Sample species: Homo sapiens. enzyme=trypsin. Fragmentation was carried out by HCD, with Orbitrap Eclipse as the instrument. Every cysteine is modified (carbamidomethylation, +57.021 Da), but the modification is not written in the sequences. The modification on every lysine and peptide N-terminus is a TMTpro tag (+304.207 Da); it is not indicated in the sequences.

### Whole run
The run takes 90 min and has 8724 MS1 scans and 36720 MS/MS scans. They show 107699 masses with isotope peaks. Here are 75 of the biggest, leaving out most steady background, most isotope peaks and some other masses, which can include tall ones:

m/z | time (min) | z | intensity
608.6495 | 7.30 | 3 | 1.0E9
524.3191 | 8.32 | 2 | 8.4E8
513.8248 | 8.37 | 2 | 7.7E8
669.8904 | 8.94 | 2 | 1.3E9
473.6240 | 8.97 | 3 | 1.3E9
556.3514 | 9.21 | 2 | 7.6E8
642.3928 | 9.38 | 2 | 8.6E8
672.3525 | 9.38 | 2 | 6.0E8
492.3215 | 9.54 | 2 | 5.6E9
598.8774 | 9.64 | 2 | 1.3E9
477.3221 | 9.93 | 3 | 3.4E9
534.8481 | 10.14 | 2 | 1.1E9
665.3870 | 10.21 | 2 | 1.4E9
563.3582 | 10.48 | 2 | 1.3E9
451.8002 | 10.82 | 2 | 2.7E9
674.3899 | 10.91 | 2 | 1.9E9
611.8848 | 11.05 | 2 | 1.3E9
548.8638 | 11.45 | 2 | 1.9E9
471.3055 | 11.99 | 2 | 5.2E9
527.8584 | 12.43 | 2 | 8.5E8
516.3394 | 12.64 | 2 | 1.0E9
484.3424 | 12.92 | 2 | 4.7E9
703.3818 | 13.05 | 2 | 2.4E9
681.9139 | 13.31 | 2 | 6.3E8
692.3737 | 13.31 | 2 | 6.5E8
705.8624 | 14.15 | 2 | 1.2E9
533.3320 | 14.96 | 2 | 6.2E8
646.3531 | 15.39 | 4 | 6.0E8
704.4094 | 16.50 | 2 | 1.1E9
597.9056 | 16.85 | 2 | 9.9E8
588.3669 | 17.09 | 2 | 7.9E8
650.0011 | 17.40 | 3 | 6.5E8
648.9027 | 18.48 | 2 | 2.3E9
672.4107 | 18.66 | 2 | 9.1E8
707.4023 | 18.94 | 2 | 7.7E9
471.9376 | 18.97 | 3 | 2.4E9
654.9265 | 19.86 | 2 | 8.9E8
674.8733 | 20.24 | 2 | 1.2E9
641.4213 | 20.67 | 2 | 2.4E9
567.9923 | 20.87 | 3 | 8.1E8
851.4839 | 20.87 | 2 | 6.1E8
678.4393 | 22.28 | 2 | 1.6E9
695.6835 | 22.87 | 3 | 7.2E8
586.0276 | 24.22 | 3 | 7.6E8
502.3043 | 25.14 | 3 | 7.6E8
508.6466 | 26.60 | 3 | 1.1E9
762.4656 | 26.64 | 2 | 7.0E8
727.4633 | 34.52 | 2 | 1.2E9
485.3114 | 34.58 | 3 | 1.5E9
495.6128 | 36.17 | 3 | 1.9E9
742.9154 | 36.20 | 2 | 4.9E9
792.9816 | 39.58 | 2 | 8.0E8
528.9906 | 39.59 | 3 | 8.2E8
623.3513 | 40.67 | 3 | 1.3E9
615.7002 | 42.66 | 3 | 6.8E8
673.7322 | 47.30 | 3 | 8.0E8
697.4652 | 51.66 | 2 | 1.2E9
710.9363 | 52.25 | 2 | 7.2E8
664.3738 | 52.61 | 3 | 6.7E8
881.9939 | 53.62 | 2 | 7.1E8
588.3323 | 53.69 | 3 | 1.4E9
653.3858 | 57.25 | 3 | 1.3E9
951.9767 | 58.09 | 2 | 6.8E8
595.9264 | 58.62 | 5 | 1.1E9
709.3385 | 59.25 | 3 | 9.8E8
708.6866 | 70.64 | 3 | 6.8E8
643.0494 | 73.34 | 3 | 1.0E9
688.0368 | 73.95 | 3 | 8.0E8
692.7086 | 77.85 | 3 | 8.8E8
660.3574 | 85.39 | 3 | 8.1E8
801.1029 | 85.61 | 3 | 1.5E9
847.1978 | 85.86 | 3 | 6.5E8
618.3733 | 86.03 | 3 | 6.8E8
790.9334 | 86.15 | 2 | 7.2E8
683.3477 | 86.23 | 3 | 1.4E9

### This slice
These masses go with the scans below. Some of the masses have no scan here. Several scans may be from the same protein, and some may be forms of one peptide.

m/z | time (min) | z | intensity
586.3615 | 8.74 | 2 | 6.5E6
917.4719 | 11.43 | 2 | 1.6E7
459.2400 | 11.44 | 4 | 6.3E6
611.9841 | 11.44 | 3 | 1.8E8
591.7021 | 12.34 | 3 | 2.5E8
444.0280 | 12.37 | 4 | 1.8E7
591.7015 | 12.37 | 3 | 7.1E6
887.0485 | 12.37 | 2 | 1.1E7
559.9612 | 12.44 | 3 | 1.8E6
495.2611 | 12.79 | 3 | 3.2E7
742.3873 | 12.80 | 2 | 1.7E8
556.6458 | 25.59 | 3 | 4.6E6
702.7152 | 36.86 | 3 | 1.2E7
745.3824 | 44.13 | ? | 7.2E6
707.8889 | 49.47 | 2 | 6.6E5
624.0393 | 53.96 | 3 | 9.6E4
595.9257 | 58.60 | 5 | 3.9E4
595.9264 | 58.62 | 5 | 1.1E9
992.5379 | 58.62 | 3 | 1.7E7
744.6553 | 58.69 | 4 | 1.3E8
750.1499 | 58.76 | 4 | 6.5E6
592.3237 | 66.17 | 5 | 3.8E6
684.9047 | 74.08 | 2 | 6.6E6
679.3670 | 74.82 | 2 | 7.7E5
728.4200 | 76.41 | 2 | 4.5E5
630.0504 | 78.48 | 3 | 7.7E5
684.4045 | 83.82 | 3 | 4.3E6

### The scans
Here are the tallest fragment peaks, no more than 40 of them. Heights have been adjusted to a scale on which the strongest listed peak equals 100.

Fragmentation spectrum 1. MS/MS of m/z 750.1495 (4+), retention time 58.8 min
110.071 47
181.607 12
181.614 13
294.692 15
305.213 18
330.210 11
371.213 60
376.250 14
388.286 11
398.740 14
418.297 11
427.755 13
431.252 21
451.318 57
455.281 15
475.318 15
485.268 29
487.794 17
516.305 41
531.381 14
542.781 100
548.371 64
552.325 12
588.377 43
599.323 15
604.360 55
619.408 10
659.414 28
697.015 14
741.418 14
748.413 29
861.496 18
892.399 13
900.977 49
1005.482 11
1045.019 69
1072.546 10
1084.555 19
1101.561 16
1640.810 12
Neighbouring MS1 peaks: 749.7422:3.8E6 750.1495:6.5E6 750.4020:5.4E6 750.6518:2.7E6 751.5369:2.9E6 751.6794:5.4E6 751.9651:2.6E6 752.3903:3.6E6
Assignments: 451.32 (y1), 588.38 (y2), 294.69 (y2^2+), 659.41 (y3), 330.21 (y3^2+), 398.74 (y4^2+), 455.28 (y5^2+), 900.98 (y14^2+), 1072.55 (y17^2+), 376.25 (b1), 475.32 (b2), 604.36 (b3), 741.42 (b4), 371.21 (b4^2+), 427.76 (b5^2+), 485.27 (b6^2+), 1084.56 (b7), 542.78 (b7^2+), 599.32 (b8^2+), 1045.02 (b17^2+), 1101.56 (b18^2+), 110.07 (imm. H), 305.21 (tag ion)
Plausible peptides:
#1 AVEHLDDLPGALSELSDLHAHK + a sodium ion in place of a proton (+21.982 Da) (site open) (0.90)

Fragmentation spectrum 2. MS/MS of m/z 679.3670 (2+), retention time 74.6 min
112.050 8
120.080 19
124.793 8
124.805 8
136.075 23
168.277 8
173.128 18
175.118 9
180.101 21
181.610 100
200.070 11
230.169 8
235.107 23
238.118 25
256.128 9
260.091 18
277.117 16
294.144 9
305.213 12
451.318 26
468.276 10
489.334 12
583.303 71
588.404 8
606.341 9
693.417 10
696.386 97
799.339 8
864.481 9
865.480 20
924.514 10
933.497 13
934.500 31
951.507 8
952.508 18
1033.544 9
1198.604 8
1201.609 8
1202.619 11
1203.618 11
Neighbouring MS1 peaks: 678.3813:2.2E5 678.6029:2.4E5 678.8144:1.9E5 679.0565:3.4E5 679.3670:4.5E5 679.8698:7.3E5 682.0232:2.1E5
Assignments: -
Plausible peptides: unassigned

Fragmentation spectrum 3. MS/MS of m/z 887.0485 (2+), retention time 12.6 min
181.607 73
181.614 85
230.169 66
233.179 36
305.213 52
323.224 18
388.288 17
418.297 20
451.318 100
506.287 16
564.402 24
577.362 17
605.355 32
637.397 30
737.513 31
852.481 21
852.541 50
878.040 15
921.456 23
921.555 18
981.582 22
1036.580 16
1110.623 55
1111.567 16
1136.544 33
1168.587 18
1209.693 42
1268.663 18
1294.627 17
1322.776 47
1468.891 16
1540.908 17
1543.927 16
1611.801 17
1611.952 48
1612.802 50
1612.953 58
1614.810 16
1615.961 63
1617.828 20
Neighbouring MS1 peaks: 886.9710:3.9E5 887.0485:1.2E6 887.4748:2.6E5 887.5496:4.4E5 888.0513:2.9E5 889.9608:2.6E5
Assignments: 451.32 (y1), 564.40 (y2), 921.56 (y5), 1036.58 (y6), 737.51 (b1), 852.54 (b2), 981.58 (b3), 1110.62 (b4), 1209.69 (b5), 605.36 (b5^2+), 1322.78 (b6), 878.04 (precursor-H2O^2+), 305.21 (tag ion)
Plausible peptides:
#1 KDEEVLK (0.99)

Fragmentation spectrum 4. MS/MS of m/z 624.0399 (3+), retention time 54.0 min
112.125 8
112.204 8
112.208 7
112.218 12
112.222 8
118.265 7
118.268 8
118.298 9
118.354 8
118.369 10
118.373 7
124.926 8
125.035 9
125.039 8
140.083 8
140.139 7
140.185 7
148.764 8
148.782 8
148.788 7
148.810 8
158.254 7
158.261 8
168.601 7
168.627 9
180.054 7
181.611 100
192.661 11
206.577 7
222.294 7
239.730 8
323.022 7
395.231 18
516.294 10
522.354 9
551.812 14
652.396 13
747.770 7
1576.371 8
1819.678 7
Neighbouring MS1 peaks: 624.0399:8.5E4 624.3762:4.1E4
Assignments: 522.35 (y2), 652.40 (b3), 395.23 (b4^2+), 516.29 (b6^2+), 551.81 (b7^2+)
Plausible peptides:
#1 AIYHLEAFVAK (0.90)

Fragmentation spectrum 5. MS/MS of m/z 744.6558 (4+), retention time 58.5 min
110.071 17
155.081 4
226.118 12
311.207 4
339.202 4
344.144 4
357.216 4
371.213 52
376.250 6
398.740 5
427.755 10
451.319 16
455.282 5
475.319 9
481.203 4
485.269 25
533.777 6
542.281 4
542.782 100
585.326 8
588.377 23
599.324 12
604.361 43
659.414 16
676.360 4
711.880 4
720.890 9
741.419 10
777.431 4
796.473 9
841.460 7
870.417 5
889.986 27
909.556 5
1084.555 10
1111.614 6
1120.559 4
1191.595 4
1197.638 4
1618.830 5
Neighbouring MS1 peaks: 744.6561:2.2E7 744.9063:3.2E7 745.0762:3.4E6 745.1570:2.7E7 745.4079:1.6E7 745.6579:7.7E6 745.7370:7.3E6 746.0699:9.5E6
Compared with scan 1, the neutral mass is about 21.97 Da lighter. The peaks in common include that scan's b7, b7^2+, b8^2+, y1, y2, y3, y4^2+ and y5^2+. Moved by the same mass, divided by the ion's charge: that scan's y14^2+ to 889.99.
Assignments: 451.32 (y1), 588.38 (y2), 659.41 (y3), 796.47 (y4), 398.74 (y4^2+), 909.56 (y5), 455.28 (y5^2+), 1111.61 (y7), 720.89 (y10^2+), 777.43 (y11^2+), 841.46 (y13^2+), 889.99 (y14^2+), 376.25 (b1), 475.32 (b2), 604.36 (b3), 741.42 (b4), 371.21 (b4^2+), 427.76 (b5^2+), 485.27 (b6^2+), 1084.56 (b7), 542.78 (b7^2+), 1197.64 (b8), 599.32 (b8^2+), 676.36 (b10^2+), 711.88 (b11^2+), 533.78 (b7-H2O^2+), 155.08 (int(PG)), 226.12 (int(PGA)), 339.20 (int(LPGA)), 344.14 (int(LDD)), 481.20 (int(HLDD)), 110.07 (imm. H)
Plausible peptides:
#1 AVEHLDDLPGALSELSDLHAHK (0.99)

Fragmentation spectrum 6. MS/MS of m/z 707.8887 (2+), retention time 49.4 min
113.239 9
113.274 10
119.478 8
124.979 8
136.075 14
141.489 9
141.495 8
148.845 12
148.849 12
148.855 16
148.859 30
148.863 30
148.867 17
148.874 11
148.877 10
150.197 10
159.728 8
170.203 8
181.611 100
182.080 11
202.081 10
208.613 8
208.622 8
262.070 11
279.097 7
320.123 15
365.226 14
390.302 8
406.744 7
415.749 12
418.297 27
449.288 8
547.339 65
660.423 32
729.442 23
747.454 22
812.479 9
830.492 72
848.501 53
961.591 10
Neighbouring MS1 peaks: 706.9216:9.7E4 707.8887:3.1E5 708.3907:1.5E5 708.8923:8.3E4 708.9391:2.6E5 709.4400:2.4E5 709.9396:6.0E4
Assignments: 182.08 (y1), 418.30 (b1), 547.34 (b2), 660.42 (b3), 747.45 (b4), 848.50 (b5), 961.59 (b6), 279.10 (y2-NH3), 729.44 (b4-H2O), 830.49 (b5-H2O), 390.30 (a1), 202.08 (int(SN)), 136.08 (imm. Y)
Plausible peptides:
#1 IEISTIASNY (0.99)

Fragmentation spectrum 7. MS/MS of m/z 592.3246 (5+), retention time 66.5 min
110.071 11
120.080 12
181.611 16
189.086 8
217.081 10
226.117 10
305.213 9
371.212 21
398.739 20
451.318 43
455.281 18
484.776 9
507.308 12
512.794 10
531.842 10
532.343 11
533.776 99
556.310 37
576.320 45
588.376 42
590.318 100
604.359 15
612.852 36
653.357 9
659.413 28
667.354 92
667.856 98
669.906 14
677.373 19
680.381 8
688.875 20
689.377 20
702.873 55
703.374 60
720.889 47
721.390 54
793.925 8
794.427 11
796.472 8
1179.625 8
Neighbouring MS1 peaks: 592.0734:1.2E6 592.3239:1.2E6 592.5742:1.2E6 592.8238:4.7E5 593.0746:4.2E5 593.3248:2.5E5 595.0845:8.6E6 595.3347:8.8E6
Assignments: 451.32 (y1), 588.38 (y2), 659.41 (y3), 796.47 (y4), 398.74 (y4^2+), 455.28 (y5^2+), 512.79 (y6^2+), 556.31 (y7^2+), 612.85 (y8^2+), 677.37 (y9^2+), 720.89 (y10^2+), 604.36 (b3), 371.21 (b4^2+), 533.78 (b7^2+), 1179.63 (b8), 590.32 (b8^2+), 667.35 (b10^2+), 702.87 (b11^2+), 793.93 (b13-H2O^2+), 189.09 (int(SE-CO)), 217.08 (int(SE)), 226.12 (int(PGA)), 110.07 (imm. H), 305.21 (tag ion), 667.86 (b10^2+ iso1), 703.37 (b11^2+ iso1), 721.39 (y10^2+ iso1), 794.43 (b13-H2O^2+ iso1)
Plausible peptides:
#1 AVEHLD[Dehydrated]DLPGALSELSDLHAHK (0.45)
#2 AVEHLDD[Dehydrated]LPGALSELSDLHAHK (0.45)
Positional isomers that this scan does not fully resolve.

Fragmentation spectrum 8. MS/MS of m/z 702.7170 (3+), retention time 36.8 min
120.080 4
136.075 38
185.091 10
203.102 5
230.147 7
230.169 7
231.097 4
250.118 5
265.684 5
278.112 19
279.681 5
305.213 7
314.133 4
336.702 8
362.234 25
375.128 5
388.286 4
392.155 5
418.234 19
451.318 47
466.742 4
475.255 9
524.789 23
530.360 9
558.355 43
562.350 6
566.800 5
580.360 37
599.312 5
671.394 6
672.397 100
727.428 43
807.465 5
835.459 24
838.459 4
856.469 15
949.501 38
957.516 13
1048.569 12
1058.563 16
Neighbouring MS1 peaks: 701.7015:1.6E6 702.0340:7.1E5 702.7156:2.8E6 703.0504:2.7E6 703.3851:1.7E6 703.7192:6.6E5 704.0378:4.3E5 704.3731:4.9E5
Assignments: 451.32 (y1), 580.36 (y2), 727.43 (y3), 856.47 (y4), 957.52 (y5), 1058.56 (y6), 362.23 (b1), 558.36 (b3), 672.40 (b4), 835.46 (b5), 949.50 (b6), 1048.57 (b7), 562.35 (y2-H2O), 838.46 (y4-H2O), 530.36 (a3), 807.47 (a5), 185.09 (int(TT-H2O)), 203.10 (int(TT)), 231.10 (int(TE)), 250.12 (int(NY-CO)), 278.11 (int(NY)), 392.16 (int(NYN)), 120.08 (imm. F), 136.08 (imm. Y), 305.21 (tag ion)
Plausible peptides:
#1 GPVNYNVTTEFEK (0.99)

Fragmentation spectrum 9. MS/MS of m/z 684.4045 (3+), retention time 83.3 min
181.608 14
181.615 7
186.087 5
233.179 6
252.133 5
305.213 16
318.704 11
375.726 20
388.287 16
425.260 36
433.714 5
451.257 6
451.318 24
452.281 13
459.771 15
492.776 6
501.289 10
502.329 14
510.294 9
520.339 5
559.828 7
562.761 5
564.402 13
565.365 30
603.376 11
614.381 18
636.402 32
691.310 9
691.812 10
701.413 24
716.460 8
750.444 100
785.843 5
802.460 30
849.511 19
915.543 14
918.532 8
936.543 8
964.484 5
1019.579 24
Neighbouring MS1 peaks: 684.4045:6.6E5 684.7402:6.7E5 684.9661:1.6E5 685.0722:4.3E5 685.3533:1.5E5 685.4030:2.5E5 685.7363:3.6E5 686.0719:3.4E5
Assignments: 614.38 (y2), 701.41 (y3), 802.46 (y4), 915.54 (y5), 452.28 (b1), 565.37 (b2), 636.40 (b3), 750.44 (b4), 849.51 (b5), 936.54 (b6), 918.53 (b6-H2O), 1019.58 (b7-H2O), 186.09 (int(AN)), 502.33 (int(SK-H2O)), 520.34 (int(SK)), 305.21 (tag ion)
Plausible peptides:
#1 FLANVSTVLTSKY (0.99)

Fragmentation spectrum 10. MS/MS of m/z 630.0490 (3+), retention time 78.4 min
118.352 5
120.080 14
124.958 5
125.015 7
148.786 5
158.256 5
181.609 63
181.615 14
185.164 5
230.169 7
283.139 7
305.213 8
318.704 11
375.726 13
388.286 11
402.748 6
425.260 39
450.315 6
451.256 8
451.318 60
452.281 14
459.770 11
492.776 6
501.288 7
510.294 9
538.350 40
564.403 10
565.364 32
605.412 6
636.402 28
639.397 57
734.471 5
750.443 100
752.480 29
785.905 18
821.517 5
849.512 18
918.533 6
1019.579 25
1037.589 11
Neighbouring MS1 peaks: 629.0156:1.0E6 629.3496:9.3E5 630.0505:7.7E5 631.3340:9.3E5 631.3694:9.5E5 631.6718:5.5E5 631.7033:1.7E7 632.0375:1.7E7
Against scan 9, this peptide measures about 163.07 Da lighter. The peaks in common include that scan's b1, b2, b3, b4 and b5. Moved by the same mass: scan 9's y2 to 451.32 (y1 here), y3 to 538.35 (y2 here), y4 to 639.40 (y3 here), y5 to 752.48 (y4 here).
Assignments: 451.32 (y1), 538.35 (y2), 639.40 (y3), 752.48 (y4), 452.28 (b1), 565.36 (b2), 636.40 (b3), 750.44 (b4), 849.51 (b5), 1037.59 (b7), 734.47 (y4-H2O), 918.53 (b6-H2O), 1019.58 (b7-H2O), 821.52 (a5), 120.08 (imm. F), 305.21 (tag ion)
Plausible peptides:
#1 FLANVSTVLTSK (0.99)

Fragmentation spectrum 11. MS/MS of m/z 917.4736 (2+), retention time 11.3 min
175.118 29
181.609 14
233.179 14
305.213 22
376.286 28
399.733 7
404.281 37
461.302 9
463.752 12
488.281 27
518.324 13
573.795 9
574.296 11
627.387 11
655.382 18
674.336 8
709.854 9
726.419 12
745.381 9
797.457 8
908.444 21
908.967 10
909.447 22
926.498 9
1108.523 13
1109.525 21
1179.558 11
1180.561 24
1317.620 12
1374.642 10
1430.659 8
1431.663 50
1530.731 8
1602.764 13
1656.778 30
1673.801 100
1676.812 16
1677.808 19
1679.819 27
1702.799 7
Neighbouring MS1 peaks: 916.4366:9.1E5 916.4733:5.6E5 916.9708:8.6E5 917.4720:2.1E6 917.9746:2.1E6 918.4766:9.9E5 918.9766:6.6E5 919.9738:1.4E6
Assignments: 175.12 (y1), 488.28 (y4), 745.38 (y7), 908.44 (y8), 1108.52 (y10), 1179.56 (y11), 1430.66 (y14), 404.28 (b1), 461.30 (b2), 518.32 (b3), 655.38 (b4), 726.42 (b5), 797.46 (b6), 926.50 (b7), 463.75 (b7^2+), 573.80 (b9^2+), 376.29 (a1), 627.39 (a4), 305.21 (tag ion), 574.30 (b9^2+ iso1), 909.45 (y8 iso1)
Plausible peptides:
#1 VGGHAAEYGAEALER (0.99)

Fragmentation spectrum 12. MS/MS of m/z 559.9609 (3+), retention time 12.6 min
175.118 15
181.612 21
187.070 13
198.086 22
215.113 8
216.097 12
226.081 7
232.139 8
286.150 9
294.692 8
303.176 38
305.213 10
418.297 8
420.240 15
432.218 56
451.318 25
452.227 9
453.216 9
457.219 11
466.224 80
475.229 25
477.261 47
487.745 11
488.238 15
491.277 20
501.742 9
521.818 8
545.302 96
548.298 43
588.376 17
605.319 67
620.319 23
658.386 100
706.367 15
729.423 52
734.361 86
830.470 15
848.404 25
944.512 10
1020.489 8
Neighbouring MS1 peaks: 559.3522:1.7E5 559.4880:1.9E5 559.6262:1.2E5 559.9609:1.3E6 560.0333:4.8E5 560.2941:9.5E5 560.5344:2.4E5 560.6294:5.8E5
Assignments: 175.12 (y1), 232.14 (y2), 303.18 (y3), 432.22 (y4), 545.30 (y5), 658.39 (y6), 729.42 (y7), 830.47 (y8), 944.51 (y9), 477.26 (b2), 548.30 (b3), 605.32 (b4), 734.36 (b5), 848.40 (b6), 1020.49 (b8), 215.11 (y2-NH3), 286.15 (y3-NH3), 706.37 (a5), 187.07 (int(DA)), 198.09 (int(NT-H2O)), 216.10 (int(NT)), 305.21 (tag ion)
Plausible peptides:
#1 GDAGENTALLEAGR (0.99)

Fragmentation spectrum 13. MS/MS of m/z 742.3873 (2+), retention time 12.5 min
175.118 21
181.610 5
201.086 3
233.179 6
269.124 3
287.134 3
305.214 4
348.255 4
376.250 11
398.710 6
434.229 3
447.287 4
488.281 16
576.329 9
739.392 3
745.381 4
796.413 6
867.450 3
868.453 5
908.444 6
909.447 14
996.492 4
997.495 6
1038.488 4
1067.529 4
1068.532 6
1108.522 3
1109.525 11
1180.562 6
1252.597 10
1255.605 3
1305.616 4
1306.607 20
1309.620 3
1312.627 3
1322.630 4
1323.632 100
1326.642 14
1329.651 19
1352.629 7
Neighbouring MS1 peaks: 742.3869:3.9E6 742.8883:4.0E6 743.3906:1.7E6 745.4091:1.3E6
Relative to scan 11, the neutral mass is about 350.17 Da lighter. Recurring here: scan 11's y1, y4, y7, y8 and y10. Moved by the same mass: scan 11's b5 to 376.25 (b1 here), b6 to 447.29 (b2 here), b7 to 576.33 (b3 here).
Assignments: 175.12 (y1), 488.28 (y4), 745.38 (y7), 908.44 (y8), 1108.52 (y10), 376.25 (b1), 447.29 (b2), 576.33 (b3), 739.39 (b4), 796.41 (b5), 867.45 (b6), 996.49 (b7), 1067.53 (b8), 287.13 (y2-NH3), 348.26 (a1), 305.21 (tag ion)
Plausible peptides:
#1 AAEYGAEALER (0.99)

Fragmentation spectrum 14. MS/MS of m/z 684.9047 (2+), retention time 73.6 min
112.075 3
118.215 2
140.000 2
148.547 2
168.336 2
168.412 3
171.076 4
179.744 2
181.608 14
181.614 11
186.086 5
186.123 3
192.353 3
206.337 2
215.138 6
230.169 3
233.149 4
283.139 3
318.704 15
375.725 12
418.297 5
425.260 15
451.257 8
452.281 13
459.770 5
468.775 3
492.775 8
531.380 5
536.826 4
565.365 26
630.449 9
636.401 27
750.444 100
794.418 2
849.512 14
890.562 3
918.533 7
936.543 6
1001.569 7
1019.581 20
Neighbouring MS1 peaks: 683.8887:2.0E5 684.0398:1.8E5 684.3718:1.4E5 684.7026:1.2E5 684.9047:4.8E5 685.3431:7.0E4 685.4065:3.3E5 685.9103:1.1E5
Relative to scan 10, this peptide measures about 519.33 Da lighter. The peaks in common include scan 10's b1, b2, b3, b4 and b5. Moved by the same mass: that scan's y4 to 233.15 (y2 here).
Assignments: 233.15 (y2), 452.28 (b1), 565.37 (b2), 636.40 (b3), 750.44 (b4), 849.51 (b5), 936.54 (b6), 215.14 (y2-H2O), 918.53 (b6-H2O), 1019.58 (b7-H2O), 186.09 (int(AN))
Plausible peptides:
#1 FLANVSTVLT (0.99)

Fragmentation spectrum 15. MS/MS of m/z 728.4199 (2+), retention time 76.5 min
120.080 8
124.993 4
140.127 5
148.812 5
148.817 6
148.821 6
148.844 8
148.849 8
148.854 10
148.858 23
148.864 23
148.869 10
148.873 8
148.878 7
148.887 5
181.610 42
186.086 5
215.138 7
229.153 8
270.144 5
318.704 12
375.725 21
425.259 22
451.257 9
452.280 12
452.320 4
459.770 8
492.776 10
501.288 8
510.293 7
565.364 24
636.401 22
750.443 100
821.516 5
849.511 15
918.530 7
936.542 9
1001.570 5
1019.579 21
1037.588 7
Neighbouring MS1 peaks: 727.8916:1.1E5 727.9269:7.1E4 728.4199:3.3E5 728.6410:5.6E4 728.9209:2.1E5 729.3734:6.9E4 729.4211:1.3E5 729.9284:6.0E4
Relative to scan 14, this peptide measures about 87.03 Da heavier. Recurring here: that scan's b1, b2, b3, b4, b5 and b6.
Assignments: 452.28 (b1), 565.36 (b2), 636.40 (b3), 750.44 (b4), 849.51 (b5), 936.54 (b6), 1037.59 (b7), 918.53 (b6-H2O), 1019.58 (b7-H2O), 821.52 (a5), 186.09 (int(AN)), 215.14 (int(LT)), 120.08 (imm. F)
Plausible peptides:
#1 FLANVSTVLTS (0.99)

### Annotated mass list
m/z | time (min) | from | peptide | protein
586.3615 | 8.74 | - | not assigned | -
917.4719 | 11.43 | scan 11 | VGGHAAEYGAEALER | HBA of Bos taurus (or a close relative), a contaminant
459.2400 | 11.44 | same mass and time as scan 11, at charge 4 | VGGHAAEYGAEALER | HBA of Bos taurus (or a close relative), a contaminant
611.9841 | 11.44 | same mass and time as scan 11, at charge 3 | VGGHAAEYGAEALER | HBA of Bos taurus (or a close relative), a contaminant
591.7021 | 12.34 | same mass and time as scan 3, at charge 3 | KDEEVLK | DDX39B (or a close relative)
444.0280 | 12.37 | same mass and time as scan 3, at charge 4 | KDEEVLK | DDX39B (or a close relative)
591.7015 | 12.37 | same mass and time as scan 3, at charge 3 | KDEEVLK | DDX39B (or a close relative)
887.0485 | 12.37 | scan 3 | KDEEVLK | DDX39B (or a close relative)
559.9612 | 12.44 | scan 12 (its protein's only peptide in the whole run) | GDAGENTALLEAGR | RNF149 (rests on one peptide)
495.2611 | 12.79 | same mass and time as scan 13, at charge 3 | AAEYGAEALER | HBA of Bos taurus (or a close relative), a contaminant
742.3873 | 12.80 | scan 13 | AAEYGAEALER | HBA of Bos taurus (or a close relative), a contaminant
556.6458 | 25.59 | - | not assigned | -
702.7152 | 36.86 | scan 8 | GPVNYNVTTEFEK | GPALPP1
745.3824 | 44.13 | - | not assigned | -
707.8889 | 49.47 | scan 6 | IEISTIASNY | RFC3
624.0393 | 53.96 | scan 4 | AIYHLEAFVAK | RFC3
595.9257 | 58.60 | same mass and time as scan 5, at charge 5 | AVEHLDDLPGALSELSDLHAHK | HBA of Bos taurus (or a close relative), a contaminant
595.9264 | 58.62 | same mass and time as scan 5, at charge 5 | AVEHLDDLPGALSELSDLHAHK | HBA of Bos taurus (or a close relative), a contaminant
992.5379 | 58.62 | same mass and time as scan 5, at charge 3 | AVEHLDDLPGALSELSDLHAHK | HBA of Bos taurus (or a close relative), a contaminant
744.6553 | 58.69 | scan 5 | AVEHLDDLPGALSELSDLHAHK | HBA of Bos taurus (or a close relative), a contaminant
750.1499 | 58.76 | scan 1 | AVEHLDDLPGALSELSDLHAHK + a sodium ion in place of a proton (+21.982 Da) (site open) | HBA of Bos taurus (or a close relative), a contaminant
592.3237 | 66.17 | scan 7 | AVEHLD[Dehydrated]DLPGALSELSDLHAHK (site uncertain) | HBA of Bos taurus (or a close relative), a contaminant
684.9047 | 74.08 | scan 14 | FLANVSTVLT | HBA of Bos taurus (or a close relative), a contaminant
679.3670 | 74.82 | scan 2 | not assigned | -
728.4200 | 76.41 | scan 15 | FLANVSTVLTS | HBA of Bos taurus (or a close relative), a contaminant
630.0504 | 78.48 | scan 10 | FLANVSTVLTSK | HBA of Bos taurus (or a close relative), a contaminant
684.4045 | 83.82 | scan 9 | FLANVSTVLTSKY | HBA of Bos taurus (or a close relative), a contaminant

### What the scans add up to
- Scans 1, 5, 7, 9, 10, 11, 13, 14 and 15: 7 peptides of Hemoglobin subunit alpha (HBA, P01966, Bos taurus), a common contaminant. These scans cover residues 18-32, 70-91 and 129-141 of its 142 residues.
- Scans 4 and 6: 2 peptides of Replication factor C subunit 3 (RFC3, P40938). These scans cover residues 82-91 and 328-338 of its 356 residues.